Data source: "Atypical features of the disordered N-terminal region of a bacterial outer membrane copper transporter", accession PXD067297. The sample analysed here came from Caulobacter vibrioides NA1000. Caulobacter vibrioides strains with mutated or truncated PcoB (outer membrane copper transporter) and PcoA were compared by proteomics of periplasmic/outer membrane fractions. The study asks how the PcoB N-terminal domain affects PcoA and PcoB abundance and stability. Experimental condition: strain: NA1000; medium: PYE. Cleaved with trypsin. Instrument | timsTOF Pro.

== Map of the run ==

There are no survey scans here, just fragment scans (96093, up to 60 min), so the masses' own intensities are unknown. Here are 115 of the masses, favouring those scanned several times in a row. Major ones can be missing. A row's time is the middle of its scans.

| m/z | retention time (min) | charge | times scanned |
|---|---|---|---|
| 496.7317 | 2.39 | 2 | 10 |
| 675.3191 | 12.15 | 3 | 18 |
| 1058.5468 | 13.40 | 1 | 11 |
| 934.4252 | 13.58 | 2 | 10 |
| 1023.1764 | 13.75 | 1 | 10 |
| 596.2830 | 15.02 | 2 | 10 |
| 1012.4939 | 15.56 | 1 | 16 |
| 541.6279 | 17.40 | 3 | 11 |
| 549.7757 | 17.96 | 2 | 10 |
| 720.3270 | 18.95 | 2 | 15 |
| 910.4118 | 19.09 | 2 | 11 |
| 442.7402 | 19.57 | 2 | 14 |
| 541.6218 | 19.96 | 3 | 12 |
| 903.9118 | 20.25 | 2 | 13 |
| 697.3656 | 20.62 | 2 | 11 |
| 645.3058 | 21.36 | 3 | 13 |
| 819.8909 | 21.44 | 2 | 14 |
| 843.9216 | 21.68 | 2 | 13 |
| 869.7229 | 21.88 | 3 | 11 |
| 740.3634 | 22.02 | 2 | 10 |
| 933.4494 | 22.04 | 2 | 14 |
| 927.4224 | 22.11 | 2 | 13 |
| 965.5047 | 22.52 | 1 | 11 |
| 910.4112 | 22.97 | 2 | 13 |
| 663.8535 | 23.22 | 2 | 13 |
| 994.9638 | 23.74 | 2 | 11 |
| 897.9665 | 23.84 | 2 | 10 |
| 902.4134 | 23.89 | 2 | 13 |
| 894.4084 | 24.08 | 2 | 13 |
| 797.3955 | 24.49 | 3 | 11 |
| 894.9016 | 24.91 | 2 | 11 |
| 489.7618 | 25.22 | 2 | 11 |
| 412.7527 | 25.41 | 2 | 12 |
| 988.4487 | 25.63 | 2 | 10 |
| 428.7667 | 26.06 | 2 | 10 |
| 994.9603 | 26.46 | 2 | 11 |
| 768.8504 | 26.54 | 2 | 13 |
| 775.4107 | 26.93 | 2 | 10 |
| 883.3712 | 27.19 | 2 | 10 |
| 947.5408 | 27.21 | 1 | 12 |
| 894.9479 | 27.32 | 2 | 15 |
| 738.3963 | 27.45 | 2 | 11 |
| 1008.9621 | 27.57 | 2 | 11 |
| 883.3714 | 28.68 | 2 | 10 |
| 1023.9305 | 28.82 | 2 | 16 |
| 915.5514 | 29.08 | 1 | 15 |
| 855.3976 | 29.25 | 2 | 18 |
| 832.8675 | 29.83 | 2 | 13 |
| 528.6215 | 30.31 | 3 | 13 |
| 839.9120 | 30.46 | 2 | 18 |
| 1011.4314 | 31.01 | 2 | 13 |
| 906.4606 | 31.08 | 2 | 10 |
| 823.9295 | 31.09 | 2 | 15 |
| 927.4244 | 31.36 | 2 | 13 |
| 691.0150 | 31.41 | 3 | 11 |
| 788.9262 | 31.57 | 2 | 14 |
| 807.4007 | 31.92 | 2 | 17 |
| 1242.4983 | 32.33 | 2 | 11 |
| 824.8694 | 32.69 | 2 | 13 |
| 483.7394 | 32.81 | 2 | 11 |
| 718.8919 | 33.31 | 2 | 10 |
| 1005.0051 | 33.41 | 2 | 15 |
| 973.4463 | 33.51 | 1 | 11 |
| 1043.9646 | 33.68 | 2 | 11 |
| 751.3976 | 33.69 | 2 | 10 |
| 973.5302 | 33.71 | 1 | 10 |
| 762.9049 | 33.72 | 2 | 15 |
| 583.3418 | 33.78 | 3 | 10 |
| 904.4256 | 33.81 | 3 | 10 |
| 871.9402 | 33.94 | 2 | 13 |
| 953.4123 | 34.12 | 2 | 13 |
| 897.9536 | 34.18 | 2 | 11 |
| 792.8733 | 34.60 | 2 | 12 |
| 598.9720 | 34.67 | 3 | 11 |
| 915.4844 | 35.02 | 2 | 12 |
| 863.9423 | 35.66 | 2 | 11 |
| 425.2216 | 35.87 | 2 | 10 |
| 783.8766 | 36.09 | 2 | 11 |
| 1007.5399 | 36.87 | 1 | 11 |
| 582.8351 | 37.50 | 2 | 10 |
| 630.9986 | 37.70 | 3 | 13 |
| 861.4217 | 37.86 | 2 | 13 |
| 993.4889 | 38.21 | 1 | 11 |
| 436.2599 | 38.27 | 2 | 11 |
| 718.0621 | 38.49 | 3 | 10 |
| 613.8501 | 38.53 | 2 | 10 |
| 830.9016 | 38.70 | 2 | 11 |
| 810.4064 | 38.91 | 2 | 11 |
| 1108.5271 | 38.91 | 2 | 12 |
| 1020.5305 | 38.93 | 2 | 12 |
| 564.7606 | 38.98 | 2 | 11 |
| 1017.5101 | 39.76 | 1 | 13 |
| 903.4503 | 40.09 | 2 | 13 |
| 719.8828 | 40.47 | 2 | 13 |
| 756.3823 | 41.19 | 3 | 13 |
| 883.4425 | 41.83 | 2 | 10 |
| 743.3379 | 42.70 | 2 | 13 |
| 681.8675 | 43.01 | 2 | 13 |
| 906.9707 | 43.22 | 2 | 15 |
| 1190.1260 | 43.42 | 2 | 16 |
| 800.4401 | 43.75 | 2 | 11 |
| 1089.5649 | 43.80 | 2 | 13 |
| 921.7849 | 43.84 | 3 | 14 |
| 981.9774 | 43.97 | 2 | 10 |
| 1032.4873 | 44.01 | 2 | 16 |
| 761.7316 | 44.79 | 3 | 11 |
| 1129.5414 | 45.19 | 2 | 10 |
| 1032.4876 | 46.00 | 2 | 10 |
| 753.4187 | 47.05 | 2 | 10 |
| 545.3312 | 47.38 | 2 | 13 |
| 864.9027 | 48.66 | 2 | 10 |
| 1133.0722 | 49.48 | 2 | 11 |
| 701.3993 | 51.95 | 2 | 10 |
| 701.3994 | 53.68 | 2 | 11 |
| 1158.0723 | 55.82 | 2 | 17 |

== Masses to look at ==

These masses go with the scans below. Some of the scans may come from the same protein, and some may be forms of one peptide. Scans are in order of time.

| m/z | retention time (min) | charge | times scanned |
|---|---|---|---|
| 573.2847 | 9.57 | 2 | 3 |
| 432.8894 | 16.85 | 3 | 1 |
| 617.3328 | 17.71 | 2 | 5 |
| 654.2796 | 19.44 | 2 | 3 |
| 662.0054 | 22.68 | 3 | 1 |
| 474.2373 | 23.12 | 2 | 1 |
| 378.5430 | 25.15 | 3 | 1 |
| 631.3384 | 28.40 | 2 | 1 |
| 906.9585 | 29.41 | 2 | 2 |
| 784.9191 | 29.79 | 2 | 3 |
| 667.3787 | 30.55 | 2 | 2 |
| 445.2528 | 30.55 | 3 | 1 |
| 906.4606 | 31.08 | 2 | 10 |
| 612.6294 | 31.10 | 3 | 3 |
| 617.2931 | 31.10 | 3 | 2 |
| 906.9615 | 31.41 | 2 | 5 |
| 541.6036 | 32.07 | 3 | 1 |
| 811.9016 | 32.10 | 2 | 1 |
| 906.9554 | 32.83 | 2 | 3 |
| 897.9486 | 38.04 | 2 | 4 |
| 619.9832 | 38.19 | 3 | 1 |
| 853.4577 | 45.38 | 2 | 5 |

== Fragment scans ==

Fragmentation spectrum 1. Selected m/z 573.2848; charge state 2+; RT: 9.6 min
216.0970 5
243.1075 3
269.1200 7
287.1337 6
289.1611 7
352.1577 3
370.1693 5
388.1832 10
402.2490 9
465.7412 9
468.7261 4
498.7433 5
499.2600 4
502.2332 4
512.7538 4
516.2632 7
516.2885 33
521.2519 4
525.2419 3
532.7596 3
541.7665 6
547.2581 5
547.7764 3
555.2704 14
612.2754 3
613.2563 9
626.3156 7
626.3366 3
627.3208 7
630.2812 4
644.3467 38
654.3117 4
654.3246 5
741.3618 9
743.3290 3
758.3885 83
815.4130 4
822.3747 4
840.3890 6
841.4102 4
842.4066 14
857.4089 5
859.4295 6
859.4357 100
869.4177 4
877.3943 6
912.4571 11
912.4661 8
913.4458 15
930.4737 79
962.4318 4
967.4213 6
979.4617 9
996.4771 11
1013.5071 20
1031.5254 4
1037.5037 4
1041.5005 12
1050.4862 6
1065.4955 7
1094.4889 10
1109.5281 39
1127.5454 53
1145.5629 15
Matches: {"NTATNQNLNR": "99%"}
Fragment ions: 289.1611: y2; 402.2490: y3; 516.2885: y4; 644.3467: y5; 758.3885: y6; 859.4357: y7; 930.4737: y8; 465.7412: y8++; 1031.5254: y9; 516.2632: y9++; 216.0970: b2; 287.1337: b3; 388.1832: b4; 630.2812: b6; 857.4089: b8; 499.2600: y4-NH3; 627.3208: y5-NH3; 741.3618: y6-NH3; 842.4066: y7-NH3; 912.4661: y8-H2O; 913.4458: y8-NH3; 1013.5071: y9-H2O; 269.1200: b3-H2O; 370.1693: b4-H2O; 612.2754: b6-H2O; 613.2563: b6-NH3; 840.3890: b8-NH3; 1145.5629: precursor; 243.1075: NQ internal

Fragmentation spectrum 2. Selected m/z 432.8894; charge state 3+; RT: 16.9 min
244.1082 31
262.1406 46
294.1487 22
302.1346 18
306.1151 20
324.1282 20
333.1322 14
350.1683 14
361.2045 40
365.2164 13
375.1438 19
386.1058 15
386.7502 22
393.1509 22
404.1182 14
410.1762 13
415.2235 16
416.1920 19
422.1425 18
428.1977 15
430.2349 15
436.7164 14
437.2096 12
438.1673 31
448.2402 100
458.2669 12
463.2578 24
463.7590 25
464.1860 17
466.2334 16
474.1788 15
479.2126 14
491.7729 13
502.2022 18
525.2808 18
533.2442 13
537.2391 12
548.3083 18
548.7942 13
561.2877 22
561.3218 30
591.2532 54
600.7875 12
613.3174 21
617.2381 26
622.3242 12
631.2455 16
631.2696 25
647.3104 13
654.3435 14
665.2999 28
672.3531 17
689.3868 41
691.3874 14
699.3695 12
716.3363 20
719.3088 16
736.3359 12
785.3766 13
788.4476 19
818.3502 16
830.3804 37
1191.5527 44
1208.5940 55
Matches: {"ANEGHVQISVDK": "99%"}
Fragment ions: 262.1406: y2; 361.2045: y3; 448.2402: y4; 561.3218: y5; 689.3868: y6; 788.4476: y7; 463.2578: y8++; 491.7729: y9++; 613.3174: y11++; 736.3359: b7; 430.2349: y4-H2O; 672.3531: y6-NH3; 1208.5940: y11-NH3; 591.2532: b6-NH3; 719.3088: b7-NH3; 302.1346: SVD internal; 324.1282: EGH internal; 463.7590: y8++ isotope

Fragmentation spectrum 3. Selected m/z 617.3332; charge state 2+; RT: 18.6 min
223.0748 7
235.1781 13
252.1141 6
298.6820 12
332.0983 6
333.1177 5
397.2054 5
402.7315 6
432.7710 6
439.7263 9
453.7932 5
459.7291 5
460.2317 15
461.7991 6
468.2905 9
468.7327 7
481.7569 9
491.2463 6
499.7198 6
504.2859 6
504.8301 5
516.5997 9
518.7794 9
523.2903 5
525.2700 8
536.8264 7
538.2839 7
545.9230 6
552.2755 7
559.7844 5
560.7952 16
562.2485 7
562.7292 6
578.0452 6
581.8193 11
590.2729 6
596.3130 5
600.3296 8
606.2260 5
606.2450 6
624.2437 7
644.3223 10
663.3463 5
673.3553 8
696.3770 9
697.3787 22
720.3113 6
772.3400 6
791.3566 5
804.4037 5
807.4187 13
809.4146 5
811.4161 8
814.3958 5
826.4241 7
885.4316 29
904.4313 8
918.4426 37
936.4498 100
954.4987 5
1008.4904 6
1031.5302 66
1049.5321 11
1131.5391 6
Matches: {"ALIEE[Dehydrated]NGGHIAK": "80%", "ALIE[Dehydrated]ENGGHIAK": "10%"}
Fragment ions under the best match: 468.2905: y4; 696.3770: y7; 936.4498: y9; 468.7327: y9++; 1049.5321: y10; 525.2700: y10++; 538.2839: b5; 918.4426: y9-H2O; 1031.5302: y10-H2O

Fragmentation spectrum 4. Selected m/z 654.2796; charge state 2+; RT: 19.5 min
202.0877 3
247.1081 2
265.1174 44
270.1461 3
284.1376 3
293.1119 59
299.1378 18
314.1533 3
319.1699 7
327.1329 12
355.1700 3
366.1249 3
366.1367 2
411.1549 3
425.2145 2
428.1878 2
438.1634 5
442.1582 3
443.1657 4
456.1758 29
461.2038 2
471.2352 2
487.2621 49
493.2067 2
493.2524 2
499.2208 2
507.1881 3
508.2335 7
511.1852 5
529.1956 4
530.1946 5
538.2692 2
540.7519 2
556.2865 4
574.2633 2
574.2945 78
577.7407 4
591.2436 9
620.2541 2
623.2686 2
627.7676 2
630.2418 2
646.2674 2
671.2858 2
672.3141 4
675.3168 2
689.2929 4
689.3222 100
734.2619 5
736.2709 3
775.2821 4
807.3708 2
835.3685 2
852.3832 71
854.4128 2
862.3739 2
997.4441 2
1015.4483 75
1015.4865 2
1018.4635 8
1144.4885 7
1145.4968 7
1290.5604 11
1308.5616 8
Matches: {"YEYYDSPASGR": "99%"}
Fragment ions: 319.1699: y3; 487.2621: y5; 574.2945: y6; 689.3222: y7; 852.3832: y8; 1015.4483: y9; 508.2335: y9++; 1144.4885: y10; 293.1119: b2; 456.1758: b3; 734.2619: b5; 556.2865: y6-H2O; 997.4441: y9-H2O; 499.2208: y9-H2O++; 438.1634: b3-H2O; 265.1174: a2; 299.1378: YY-CO internal; 327.1329: YY internal; 442.1582: YYD internal; 529.1956: YYDS internal; 1145.4968: y10 isotope

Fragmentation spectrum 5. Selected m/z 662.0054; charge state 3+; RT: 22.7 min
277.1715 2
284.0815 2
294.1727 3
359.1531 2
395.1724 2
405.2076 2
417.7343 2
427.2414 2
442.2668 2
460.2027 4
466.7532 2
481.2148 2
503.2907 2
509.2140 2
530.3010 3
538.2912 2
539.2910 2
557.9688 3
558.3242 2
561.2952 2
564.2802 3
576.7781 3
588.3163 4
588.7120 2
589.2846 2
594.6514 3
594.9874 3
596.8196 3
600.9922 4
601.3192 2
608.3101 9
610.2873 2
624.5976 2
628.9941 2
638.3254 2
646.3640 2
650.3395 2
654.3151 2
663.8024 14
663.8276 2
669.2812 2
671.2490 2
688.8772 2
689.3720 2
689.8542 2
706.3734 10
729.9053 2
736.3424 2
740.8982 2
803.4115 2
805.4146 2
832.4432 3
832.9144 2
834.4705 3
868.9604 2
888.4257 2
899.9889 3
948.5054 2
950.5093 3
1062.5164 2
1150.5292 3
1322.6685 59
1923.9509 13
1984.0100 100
Matches: {"ANEGHVQISVDKVTTETR": "90%"}
Fragment ions: 405.2076: y3; 706.3734: y6; 834.4705: y7; 417.7343: y7++; 688.8772: y12++; 509.2140: b5; 736.3424: b7; 1150.5292: b11; 689.3720: b13++; 589.2846: y5-H2O; 729.9053: y13-NH3++; 481.2148: a5; 1984.0100: precursor

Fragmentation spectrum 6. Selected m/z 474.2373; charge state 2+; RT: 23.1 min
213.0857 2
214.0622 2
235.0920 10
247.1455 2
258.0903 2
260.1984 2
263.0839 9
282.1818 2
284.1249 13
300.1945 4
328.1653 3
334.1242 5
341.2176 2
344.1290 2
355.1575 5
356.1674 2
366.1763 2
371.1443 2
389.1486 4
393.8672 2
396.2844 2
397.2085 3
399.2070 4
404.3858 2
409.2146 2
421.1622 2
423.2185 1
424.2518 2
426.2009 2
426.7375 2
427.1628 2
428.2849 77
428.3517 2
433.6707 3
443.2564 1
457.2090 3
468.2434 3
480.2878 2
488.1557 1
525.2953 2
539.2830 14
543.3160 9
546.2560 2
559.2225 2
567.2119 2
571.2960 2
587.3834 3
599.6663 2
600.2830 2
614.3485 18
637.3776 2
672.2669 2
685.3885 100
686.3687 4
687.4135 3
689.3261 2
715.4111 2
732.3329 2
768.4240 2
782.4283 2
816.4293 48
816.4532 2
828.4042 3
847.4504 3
Matches: {"MMAADPALK": "99%"}
Fragment ions: 260.1984: y2; 428.2849: y4; 543.3160: y5; 614.3485: y6; 685.3885: y7; 816.4293: y8; 263.0839: b2; 334.1242: b3; 525.2953: y5-H2O; 235.0920: a2; 213.0857: DP internal; 282.1818: PAL internal; 284.1249: ADP internal; 389.1486: MAAD internal; 397.2085: DPAL internal

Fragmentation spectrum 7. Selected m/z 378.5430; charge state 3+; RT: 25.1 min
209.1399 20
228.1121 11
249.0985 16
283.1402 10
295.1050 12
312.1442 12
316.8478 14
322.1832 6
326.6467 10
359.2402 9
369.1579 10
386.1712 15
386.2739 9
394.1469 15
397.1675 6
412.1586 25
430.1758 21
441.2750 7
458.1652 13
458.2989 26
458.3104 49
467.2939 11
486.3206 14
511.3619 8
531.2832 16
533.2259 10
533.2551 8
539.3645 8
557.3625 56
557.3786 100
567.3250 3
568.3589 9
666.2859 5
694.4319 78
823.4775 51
Matches: {"FYEHVVIAR": "99%"}
Fragment ions: 359.2402: y3; 458.3104: y4; 557.3786: y5; 694.4319: y6; 823.4775: y7; 441.2750: y4-NH3; 283.1402: a2

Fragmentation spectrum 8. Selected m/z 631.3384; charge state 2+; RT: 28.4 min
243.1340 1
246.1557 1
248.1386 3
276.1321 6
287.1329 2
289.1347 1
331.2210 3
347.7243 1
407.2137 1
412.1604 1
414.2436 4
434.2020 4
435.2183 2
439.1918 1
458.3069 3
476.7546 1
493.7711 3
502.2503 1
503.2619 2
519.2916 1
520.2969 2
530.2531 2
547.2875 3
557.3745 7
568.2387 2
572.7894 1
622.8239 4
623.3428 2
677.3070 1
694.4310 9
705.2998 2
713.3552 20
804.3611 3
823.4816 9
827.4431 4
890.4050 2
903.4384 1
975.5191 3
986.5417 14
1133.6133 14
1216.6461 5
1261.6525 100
Against scan 7, the neutral mass is about 128.06 Da heavier. Recurring here: that scan's y4, y5, y6 and y7.
Matches: {"[Carbamidomethyl]-AFYEHVVIAR": "80%"}
Fragment ions: 246.1557: y2; 458.3069: y4; 557.3745: y5; 694.4310: y6; 347.7243: y6++; 823.4816: y7; 986.5417: y8; 493.7711: y8++; 1133.6133: y9; 276.1321: b2; 439.1918: b3; 568.2387: b4; 705.2998: b5; 804.3611: b6; 903.4384: b7; 248.1386: a2; 677.3070: a5; 622.8239: precursor-NH3++

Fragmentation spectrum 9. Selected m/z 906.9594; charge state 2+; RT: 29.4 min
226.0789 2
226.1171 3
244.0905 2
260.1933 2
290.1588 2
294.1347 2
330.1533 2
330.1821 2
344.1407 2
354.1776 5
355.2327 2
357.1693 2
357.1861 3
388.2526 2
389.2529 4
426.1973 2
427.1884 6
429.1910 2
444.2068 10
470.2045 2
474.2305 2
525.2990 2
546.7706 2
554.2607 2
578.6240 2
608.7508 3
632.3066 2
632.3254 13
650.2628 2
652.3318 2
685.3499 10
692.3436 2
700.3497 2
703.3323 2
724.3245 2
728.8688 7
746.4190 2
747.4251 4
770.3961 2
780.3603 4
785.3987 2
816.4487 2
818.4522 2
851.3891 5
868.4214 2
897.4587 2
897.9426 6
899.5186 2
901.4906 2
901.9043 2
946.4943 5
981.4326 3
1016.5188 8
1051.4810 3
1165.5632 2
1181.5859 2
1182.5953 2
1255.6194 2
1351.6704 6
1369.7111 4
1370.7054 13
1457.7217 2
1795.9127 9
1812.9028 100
Matches: {"QDISPQQAEALN[Deamidated]EQLK": "80%", "QDISPQQAEALNEQ[Deamidated]LK": "5%"}
Fragment ions under the best match: 260.1933: y2; 388.2526: y3; 632.3254: y5; 816.4487: y7; 1016.5188: y9; 1369.7111: y12; 685.3499: y12++; 728.8688: y13++; 785.3987: y14++; 244.0905: b2; 444.2068: b4; 868.4214: b8; 1181.5859: b11; 1255.6194: y11-NH3; 1351.6704: y12-H2O; 226.0789: b2-H2O; 426.1973: b4-H2O; 427.1884: b4-NH3; 780.3603: b7-NH3; 851.3891: b8-NH3; 1051.4810: b10-NH3; 897.9426: precursor-H2O++; 1812.9028: precursor; 354.1776: PQQ internal; 1182.5953: b11 isotope

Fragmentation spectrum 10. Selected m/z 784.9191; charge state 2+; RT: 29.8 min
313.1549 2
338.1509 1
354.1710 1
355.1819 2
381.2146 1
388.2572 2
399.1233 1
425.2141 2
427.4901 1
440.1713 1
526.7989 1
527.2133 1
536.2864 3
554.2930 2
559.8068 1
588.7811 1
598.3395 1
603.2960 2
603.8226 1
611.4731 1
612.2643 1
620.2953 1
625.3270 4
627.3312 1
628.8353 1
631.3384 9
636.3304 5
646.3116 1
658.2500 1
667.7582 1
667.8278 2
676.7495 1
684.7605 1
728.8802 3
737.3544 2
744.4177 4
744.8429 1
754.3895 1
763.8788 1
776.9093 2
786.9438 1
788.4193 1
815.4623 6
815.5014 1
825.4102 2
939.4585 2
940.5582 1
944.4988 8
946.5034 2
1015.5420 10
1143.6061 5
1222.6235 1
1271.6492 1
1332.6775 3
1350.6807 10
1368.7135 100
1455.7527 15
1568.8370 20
Matches: {"ISPQQAEALNEQLK": "99%"}
Fragment ions: 388.2572: y3; 631.3384: y5; 744.4177: y6; 815.4623: y7; 944.4988: y8; 1015.5420: y9; 1143.6061: y10; 1271.6492: y11; 636.3304: y11++; 1368.7135: y12; 1455.7527: y13; 554.2930: b5; 625.3270: b6; 825.4102: b8; 627.3312: y11-H2O++; 1350.6807: y12-H2O; 536.2864: b5-H2O; 737.3544: b7-NH3; 1568.8370: precursor; 425.2141: PQQA internal

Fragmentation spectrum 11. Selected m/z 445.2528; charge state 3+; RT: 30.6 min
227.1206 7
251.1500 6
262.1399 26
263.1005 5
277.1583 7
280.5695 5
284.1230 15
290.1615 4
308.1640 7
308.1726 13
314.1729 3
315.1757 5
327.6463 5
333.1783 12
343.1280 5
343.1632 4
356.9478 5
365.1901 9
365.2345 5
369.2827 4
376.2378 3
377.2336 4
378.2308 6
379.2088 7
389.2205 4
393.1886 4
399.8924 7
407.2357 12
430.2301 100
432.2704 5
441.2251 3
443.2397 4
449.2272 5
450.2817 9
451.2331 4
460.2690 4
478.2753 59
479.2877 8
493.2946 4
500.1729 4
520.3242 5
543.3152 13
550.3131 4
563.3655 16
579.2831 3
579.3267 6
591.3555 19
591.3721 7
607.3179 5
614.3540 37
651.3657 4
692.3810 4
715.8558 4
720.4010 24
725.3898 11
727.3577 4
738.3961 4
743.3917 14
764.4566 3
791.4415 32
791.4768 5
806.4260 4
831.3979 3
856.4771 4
Matches: {"LHGVALEALPADK": "99%"}
Fragment ions: 262.1399: y2; 333.1783: y3; 430.2301: y4; 543.3152: y5; 614.3540: y6; 743.3917: y7; 856.4771: y8; 251.1500: b2; 308.1726: b3; 407.2357: b4; 478.2753: b5; 591.3555: b6; 720.4010: b7; 791.4415: b8; 725.3898: y7-H2O; 290.1615: b3-H2O; 460.2690: b5-H2O; 450.2817: a5; 563.3655: a6; 284.1230: PAD internal; 314.1729: ALE internal; 365.1901: HGVA internal

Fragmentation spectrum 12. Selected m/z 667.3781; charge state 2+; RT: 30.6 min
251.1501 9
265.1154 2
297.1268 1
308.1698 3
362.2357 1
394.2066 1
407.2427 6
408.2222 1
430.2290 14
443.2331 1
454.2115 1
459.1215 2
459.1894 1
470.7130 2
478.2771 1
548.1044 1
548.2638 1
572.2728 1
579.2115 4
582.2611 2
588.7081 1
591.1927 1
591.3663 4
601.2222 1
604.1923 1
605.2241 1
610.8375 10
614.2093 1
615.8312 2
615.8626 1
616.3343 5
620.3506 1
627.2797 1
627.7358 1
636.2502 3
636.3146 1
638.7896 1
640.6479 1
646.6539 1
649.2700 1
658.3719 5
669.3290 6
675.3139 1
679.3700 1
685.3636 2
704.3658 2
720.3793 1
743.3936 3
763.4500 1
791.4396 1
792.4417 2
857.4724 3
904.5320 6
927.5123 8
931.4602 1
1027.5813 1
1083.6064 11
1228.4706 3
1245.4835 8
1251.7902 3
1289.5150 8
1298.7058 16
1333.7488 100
Same neutral mass as scan 11, at another charge and at about the same time. Shared peaks include that scan's b2, b3, b4, b5, b6, b8, y4 and y7.
Matches: {"LHGVALEALPADK": "99%"}
Fragment ions: 430.2290: y4; 743.3936: y7; 927.5123: y9; 1083.6064: y11; 610.8375: y12++; 251.1501: b2; 308.1698: b3; 407.2427: b4; 478.2771: b5; 591.3663: b6; 791.4396: b8; 904.5320: b9; 763.4500: a8; 658.3719: precursor-H2O++; 1333.7488: precursor

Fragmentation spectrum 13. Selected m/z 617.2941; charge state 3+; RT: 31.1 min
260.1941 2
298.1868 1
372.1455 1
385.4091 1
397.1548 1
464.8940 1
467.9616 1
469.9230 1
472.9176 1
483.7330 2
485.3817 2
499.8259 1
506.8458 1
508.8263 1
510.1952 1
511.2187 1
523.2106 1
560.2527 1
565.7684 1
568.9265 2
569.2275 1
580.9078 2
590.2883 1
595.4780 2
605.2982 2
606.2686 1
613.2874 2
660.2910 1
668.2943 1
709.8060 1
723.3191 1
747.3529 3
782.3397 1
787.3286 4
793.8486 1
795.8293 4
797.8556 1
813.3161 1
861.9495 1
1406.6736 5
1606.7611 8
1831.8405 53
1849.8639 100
Matches: {"QDISPQQAEALNEQLK + a potassium ion in place of a proton (+37.956 Da) (site open)": "40%"}
Fragment ions: 260.1941: y2; 1406.6736: y12; 747.3529: y13++; 1606.7611: y14; 1849.8639: precursor

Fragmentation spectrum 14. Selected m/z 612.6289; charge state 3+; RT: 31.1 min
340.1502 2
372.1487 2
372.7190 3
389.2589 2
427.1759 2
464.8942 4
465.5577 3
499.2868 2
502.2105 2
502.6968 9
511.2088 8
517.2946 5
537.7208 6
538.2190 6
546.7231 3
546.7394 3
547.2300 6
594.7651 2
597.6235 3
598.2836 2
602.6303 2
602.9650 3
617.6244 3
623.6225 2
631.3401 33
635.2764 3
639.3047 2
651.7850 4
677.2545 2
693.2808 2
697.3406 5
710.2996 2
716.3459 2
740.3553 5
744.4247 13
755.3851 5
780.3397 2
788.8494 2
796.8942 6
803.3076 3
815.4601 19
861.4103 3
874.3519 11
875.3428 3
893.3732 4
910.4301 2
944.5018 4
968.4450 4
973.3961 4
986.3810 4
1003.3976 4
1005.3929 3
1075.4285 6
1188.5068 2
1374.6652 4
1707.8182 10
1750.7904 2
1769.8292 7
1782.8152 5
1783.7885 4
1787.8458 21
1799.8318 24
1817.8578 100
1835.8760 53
Matches: unassigned

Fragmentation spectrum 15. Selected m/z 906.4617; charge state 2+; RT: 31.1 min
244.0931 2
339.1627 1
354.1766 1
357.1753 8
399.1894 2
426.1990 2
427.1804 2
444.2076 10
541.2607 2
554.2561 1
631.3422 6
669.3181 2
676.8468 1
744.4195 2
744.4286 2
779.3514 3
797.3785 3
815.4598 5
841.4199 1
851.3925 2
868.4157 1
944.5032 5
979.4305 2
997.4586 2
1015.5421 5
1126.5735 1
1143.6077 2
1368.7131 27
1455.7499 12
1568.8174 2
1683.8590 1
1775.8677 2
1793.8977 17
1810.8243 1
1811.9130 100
Compared with scan 10, this peptide measures about 243.09 Da heavier. The peaks in common include that scan's y5, y6, y7, y8, y9, y10, y12 and y13. Shifted by that mass: that scan's b5 to 797.3785 (b7 here), b6 to 868.4157 (b8 here).
Matches: {"QDISPQQAEALNEQLK": "99%"}
Fragment ions: 631.3422: y5; 744.4286: y6; 815.4598: y7; 944.5032: y8; 1015.5421: y9; 1143.6077: y10; 1368.7131: y12; 1455.7499: y13; 1568.8174: y14; 1683.8590: y15; 244.0931: b2; 357.1753: b3; 444.2076: b4; 541.2607: b5; 669.3181: b6; 797.3785: b7; 868.4157: b8; 997.4586: b9; 1126.5735: y10-NH3; 339.1627: b3-H2O; 426.1990: b4-H2O; 427.1804: b4-NH3; 851.3925: b8-NH3; 1811.9130: precursor; 354.1766: PQQ internal; 554.2561: PQQAE internal

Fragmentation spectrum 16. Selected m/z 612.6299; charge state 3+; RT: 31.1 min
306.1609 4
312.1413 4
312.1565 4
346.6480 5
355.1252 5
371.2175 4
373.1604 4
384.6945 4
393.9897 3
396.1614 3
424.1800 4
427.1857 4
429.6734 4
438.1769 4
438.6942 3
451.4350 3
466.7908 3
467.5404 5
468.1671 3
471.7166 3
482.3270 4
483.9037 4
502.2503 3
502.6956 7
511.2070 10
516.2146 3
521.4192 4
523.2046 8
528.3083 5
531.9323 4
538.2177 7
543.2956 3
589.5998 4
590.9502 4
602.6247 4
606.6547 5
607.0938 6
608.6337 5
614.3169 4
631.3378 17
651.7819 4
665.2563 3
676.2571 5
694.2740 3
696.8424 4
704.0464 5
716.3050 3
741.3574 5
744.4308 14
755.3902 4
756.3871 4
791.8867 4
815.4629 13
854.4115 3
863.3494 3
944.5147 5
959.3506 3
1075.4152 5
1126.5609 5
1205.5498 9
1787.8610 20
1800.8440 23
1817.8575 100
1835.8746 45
Matches: {"QDISPQQAEALNEQLK, carrying an aluminium ion in place of three protons (+23.958 Da) at an undetermined site": "40%"}
Fragment ions: 631.3378: y5; 744.4308: y6; 815.4629: y7; 696.8424: y12++; 854.4115: y15++; 1205.5498: b11; 614.3169: y5-NH3; 427.1857: b4-NH3; 1075.4152: b10-NH3; 1835.8746: precursor

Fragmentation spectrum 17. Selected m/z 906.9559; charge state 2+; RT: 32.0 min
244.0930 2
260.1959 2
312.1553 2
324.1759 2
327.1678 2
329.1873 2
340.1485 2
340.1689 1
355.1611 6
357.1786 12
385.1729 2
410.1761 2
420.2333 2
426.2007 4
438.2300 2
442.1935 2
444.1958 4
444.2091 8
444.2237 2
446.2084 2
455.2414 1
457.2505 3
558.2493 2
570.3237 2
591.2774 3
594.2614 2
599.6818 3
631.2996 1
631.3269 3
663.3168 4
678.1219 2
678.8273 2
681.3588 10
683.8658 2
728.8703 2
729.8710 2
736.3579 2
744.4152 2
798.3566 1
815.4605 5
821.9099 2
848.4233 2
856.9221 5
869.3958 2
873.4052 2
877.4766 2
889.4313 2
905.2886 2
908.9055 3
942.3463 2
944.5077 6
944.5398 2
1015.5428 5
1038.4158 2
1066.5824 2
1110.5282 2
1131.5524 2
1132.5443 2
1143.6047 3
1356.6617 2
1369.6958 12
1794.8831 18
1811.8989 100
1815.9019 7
Relative to scan 15, this peptide measures about 0.99 Da heavier. Shared peaks include that scan's b2, b3, b4, y6, y7, y8, y9 and y10. Moved by the same mass: that scan's b7 to 798.3566, b8 to 869.3958, y12 to 1369.6958.
Matches: {"QDISPQ[Deamidated]QAEALNEQLK": "90%", "QDISPQQ[Deamidated]AEALNEQLK": "5%"}
Fragment ions under the best match: 260.1959: y2; 744.4152: y6; 815.4605: y7; 944.5077: y8; 1015.5428: y9; 1143.6047: y10; 1369.6958: y12; 728.8703: y13++; 244.0930: b2; 357.1786: b3; 444.2091: b4; 798.3566: b7; 869.3958: b8; 340.1485: b3-NH3; 426.2007: b4-H2O; 329.1873: a3; 355.1611: PQ[Deamidated]Q internal; 442.1935: SPQ[Deamidated]Q internal

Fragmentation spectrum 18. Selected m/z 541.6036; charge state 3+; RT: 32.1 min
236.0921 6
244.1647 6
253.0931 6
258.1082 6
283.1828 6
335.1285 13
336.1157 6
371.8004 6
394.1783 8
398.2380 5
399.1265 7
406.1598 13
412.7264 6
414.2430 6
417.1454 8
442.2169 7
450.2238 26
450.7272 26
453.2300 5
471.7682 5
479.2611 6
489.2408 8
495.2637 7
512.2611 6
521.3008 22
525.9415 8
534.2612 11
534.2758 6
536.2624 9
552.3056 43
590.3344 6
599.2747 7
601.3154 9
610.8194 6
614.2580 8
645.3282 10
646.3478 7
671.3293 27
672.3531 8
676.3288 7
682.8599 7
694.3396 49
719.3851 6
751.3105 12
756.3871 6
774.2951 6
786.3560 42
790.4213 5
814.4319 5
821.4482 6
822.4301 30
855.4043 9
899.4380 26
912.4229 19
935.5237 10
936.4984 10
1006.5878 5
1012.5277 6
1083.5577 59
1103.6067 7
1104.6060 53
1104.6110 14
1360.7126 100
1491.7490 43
Compared with scan 6, the neutral mass is about 675.33 Da heavier. Shifted by that mass: that scan's y2 to 935.5237 (y8 here), y4 to 1103.6067 (y10 here), y7 to 1360.7126 (y13 here), y8 to 1491.7490 (y14 here).
Matches: {"MMAADPALKAEFEAK": "99%"}
Fragment ions: 694.3396: y6; 822.4301: y7; 935.5237: y8; 1103.6067: y10; 552.3056: y10++; 645.3282: y12++; 1360.7126: y13; 1491.7490: y14; 676.3288: y6-H2O; 495.2637: y9-NH3++; 601.3154: y11-NH3++; 672.3531: y13-NH3++; 912.4229: b9-NH3; 258.1082: AAD internal; 406.1598: EFE internal
Probably co-isolated: ALIDHMLDR (2+), giving 671.3293: y5; 786.3560: y6; 899.4380: y7; 1012.5277: y8

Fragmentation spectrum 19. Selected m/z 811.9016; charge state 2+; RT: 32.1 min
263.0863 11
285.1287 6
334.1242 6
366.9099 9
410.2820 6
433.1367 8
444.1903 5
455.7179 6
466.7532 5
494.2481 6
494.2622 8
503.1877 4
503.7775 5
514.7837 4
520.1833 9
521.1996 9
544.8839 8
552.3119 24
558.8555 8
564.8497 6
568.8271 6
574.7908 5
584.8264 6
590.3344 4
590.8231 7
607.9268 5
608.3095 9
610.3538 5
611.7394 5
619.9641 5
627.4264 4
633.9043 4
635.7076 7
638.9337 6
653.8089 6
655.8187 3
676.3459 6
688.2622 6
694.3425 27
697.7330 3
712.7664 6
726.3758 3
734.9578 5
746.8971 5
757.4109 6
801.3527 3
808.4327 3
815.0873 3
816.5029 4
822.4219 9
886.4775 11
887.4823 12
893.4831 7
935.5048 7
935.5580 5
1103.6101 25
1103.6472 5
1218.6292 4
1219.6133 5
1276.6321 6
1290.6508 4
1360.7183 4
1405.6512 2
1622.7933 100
Same neutral mass as scan 18, in a different charge state and at about the same time. Shared peaks include that scan's y6, y7, y8, y10, y10++ and y13.
Matches: {"MMAADPALKAEFEAK": "99%"}
Fragment ions: 494.2622: y4; 694.3425: y6; 822.4219: y7; 935.5048: y8; 503.7775: y9++; 1103.6101: y10; 552.3119: y10++; 1218.6292: y11; 1360.7183: y13; 263.0863: b2; 334.1242: b3; 520.1833: b5; 801.3527: b8; 1405.6512: b13; 1622.7933: precursor; 610.3538: PALKAE internal

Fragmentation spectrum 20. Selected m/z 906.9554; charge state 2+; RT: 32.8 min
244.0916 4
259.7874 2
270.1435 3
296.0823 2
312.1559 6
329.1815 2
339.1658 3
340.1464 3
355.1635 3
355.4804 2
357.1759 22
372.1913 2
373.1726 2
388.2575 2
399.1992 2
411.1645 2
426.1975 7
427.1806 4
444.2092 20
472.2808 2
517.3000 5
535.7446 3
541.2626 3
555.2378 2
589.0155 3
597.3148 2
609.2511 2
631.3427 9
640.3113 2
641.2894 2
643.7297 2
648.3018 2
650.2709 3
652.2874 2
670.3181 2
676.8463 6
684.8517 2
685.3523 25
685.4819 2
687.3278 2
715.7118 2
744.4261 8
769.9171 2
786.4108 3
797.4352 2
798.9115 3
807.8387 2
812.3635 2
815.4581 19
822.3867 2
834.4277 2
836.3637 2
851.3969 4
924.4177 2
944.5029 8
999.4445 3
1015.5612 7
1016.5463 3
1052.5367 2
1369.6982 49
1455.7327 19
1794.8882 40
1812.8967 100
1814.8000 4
Same precursor as scan 17. Recurring here: that scan's b2, b3, b4, y6, y7, y8 and y12.
Matches: {"QDISPQ[Deamidated]QAEALNEQLK": "55%", "QDISPQQ[Deamidated]AEALNEQLK": "40%"}
Fragment ions under the best match: 388.2575: y3; 517.3000: y4; 631.3427: y5; 744.4261: y6; 815.4581: y7; 944.5029: y8; 1369.6982: y12; 685.3523: y12++; 244.0916: b2; 357.1759: b3; 444.2092: b4; 541.2626: b5; 676.8463: y12-NH3++; 339.1658: b3-H2O; 340.1464: b3-NH3; 426.1975: b4-H2O; 427.1806: b4-NH3; 652.2874: b6-H2O; 851.3969: b8-H2O; 329.1815: a3; 1812.8967: precursor; 355.1635: PQ[Deamidated]Q internal; 555.2378: PQ[Deamidated]QAE internal

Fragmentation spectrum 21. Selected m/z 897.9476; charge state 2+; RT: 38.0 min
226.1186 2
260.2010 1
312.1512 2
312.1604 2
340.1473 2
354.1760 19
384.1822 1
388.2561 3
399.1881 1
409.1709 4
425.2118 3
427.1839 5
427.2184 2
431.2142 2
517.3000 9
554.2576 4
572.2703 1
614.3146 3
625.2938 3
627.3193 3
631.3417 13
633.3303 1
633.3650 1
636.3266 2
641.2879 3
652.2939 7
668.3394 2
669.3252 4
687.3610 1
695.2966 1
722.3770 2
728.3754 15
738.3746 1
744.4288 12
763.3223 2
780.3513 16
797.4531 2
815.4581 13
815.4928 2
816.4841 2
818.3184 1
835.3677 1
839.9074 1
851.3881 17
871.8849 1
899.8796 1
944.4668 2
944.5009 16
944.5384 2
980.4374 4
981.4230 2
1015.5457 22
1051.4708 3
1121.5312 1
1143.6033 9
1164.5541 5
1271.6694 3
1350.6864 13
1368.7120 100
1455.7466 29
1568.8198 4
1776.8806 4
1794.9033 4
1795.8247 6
Compared with scan 15, the neutral mass is about 17.03 Da lighter. The peaks in common include that scan's y6, y7, y8, y9, y10, y12, y13 and y14. Moved by the same mass: that scan's b3 to 340.1473, b4 to 427.1839, b6 to 652.2939, b7 to 780.3513, b8 to 851.3881.
Matches: {"[Gln->pyro-Glu]-QDISPQQAEALNEQLK": "99%"}
Fragment ions: 260.2010: y2; 388.2561: y3; 517.3000: y4; 631.3417: y5; 744.4288: y6; 815.4581: y7; 944.5009: y8; 1015.5457: y9; 1143.6033: y10; 1271.6694: y11; 636.3266: y11++; 1368.7120: y12; 1455.7466: y13; 728.3754: y13++; 1568.8198: y14; 340.1473: b3; 427.1839: b4; 652.2939: b6; 780.3513: b7; 851.3881: b8; 980.4374: b9; 1051.4708: b10; 1164.5541: b11; 614.3146: y5-NH3; 797.4531: y7-H2O; 627.3193: y11-H2O++; 1350.6864: y12-H2O; 409.1709: b4-H2O; 763.3223: b7-NH3; 312.1512: a3; 399.1881: a4; 226.1186: PQ internal; 354.1760: PQQ internal; 425.2118: PQQA internal; 554.2576: PQQAE internal; 625.2938: PQQAEA internal

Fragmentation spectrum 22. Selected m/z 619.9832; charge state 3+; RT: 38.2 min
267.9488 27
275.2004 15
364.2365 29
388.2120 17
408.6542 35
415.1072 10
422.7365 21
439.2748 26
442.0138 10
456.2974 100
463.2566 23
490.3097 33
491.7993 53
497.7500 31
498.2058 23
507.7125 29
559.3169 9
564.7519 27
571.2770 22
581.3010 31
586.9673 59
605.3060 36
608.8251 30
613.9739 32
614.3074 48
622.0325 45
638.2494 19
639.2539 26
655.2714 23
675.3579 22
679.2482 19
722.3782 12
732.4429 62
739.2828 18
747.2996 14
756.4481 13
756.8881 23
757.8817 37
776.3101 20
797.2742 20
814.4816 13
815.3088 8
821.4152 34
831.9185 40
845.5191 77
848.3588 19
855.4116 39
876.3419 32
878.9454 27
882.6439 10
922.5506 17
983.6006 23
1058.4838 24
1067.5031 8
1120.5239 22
Matches: {"TPFYDDHHLLYPIAR": "99%"}
Fragment ions: 456.2974: y4; 732.4429: y6; 845.5191: y7; 491.7993: y8++; 675.3579: y11++; 756.8881: y12++; 878.9454: y14++; 739.2828: b6; 876.3419: b7; 439.2748: y4-NH3; 608.8251: y10-H2O++; 821.4152: y13-H2O++; 498.2058: b8-H2O++; 848.3588: a7; 613.9739: precursor-H2O+++; 614.3074: precursor-NH3+++; 364.2365: HLL internal; 388.2120: HHL internal; 638.2494: PFYDD internal

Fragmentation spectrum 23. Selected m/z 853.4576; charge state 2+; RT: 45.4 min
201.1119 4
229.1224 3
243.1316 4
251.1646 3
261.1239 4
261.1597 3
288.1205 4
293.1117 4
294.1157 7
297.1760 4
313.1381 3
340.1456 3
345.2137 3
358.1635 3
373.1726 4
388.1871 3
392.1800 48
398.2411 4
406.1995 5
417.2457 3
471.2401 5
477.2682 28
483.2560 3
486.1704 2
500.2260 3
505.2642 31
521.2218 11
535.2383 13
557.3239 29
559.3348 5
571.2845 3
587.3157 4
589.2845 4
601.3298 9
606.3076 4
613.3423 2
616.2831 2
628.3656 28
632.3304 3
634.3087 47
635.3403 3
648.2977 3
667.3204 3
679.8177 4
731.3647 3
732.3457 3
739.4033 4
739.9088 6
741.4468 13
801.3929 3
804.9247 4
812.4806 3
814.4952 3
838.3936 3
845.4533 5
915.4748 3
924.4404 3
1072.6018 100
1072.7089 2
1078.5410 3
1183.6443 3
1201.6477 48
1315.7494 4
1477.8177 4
Matches: {"VEYIEPYAIAPLAEK": "99%"}
Fragment ions: 557.3239: y5; 628.3656: y6; 741.4468: y7; 812.4806: y8; 1072.6018: y10; 1201.6477: y11; 601.3298: y11++; 1477.8177: y13; 739.4033: y13++; 229.1224: b2; 392.1800: b3; 505.2642: b4; 634.3087: b5; 731.3647: b6; 1078.5410: b9; 398.2411: y8-NH3++; 1183.6443: y11-H2O; 477.2682: a4; 243.1316: IE internal; 261.1239: PY internal; 293.1117: EY internal; 388.1871: EYI-H2O internal; 406.1995: EYI internal; 535.2383: EYIE internal; 739.9088: y13++ isotope

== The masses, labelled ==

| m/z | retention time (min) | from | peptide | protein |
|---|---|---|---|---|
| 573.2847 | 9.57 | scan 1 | NTATNQNLNR | Peptidase, M14 family (A0A0H3C5L8) |
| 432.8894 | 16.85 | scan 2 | ANEGHVQISVDK | Peptidase, M14 family (A0A0H3C5L8) |
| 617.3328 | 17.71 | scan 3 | ALIEE[Dehydrated]NGGHIAK (site uncertain) | rpsF |
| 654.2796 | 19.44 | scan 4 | YEYYDSPASGR | Peptidase, M14 family (A0A0H3C5L8) |
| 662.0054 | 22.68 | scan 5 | ANEGHVQISVDKVTTETR | Peptidase, M14 family (A0A0H3C5L8) |
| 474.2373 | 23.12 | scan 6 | MMAADPALK | Peptidase, M14 family (A0A0H3C5L8) |
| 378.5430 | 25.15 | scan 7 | FYEHVVIAR | rpsF |
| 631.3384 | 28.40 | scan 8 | [Carbamidomethyl]-AFYEHVVIAR (uncertain) | rpsF, if the peptide is right |
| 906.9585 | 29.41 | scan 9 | QDISPQQAEALN[Deamidated]EQLK (site uncertain) | rpsF |
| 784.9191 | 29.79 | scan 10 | ISPQQAEALNEQLK | rpsF |
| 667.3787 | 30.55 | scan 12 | LHGVALEALPADK | Peptidase, M14 family (A0A0H3C5L8) |
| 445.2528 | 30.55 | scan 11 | LHGVALEALPADK | Peptidase, M14 family (A0A0H3C5L8) |
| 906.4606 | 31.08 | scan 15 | QDISPQQAEALNEQLK | rpsF |
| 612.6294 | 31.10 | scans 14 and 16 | QDISPQQAEALNEQLK and an aluminium ion in place of three protons (+23.958 Da), position not fixed by the fragments (only a guess) | rpsF, if the peptide is right |
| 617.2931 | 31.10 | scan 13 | QDISPQQAEALNEQLK with a potassium ion in place of a proton (+37.956 Da) (unlocalised) (only a guess) | rpsF, if the peptide is right |
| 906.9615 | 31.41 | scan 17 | QDISPQ[Deamidated]QAEALNEQLK (site uncertain) | rpsF |
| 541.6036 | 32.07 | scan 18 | MMAADPALKAEFEAK | Peptidase, M14 family (A0A0H3C5L8) |
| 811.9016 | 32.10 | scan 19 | MMAADPALKAEFEAK | Peptidase, M14 family (A0A0H3C5L8) |
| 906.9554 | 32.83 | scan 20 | QDISPQ[Deamidated]QAEALNEQLK (site uncertain) | rpsF |
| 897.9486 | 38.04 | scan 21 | [Gln->pyro-Glu]-QDISPQQAEALNEQLK | rpsF |
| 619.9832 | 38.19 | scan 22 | TPFYDDHHLLYPIAR | Peptidase, M14 family (A0A0H3C5L8) |
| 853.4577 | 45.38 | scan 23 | VEYIEPYAIAPLAEK | Peptidase, M14 family (A0A0H3C5L8) |

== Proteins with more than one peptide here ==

- Scans 1, 2, 4, 5, 6, 11, 12, 18, 19, 22 and 23: 9 peptides of Peptidase, M14 family (CCNA_00313, A0A0H3C5L8). These scans cover residues 191-200, 389-399, 447-459, 477-494, 540-569 and 591-605 of its 609 residues.
- Scans 3, 7, 9, 10, 15, 17, 20 and 21: 4 peptides of Small ribosomal subunit protein bS6 (rpsF, B8GVN6). These scans cover residues 3-39 of its 126 residues. Scans 8, 13 and 16 may belong here too.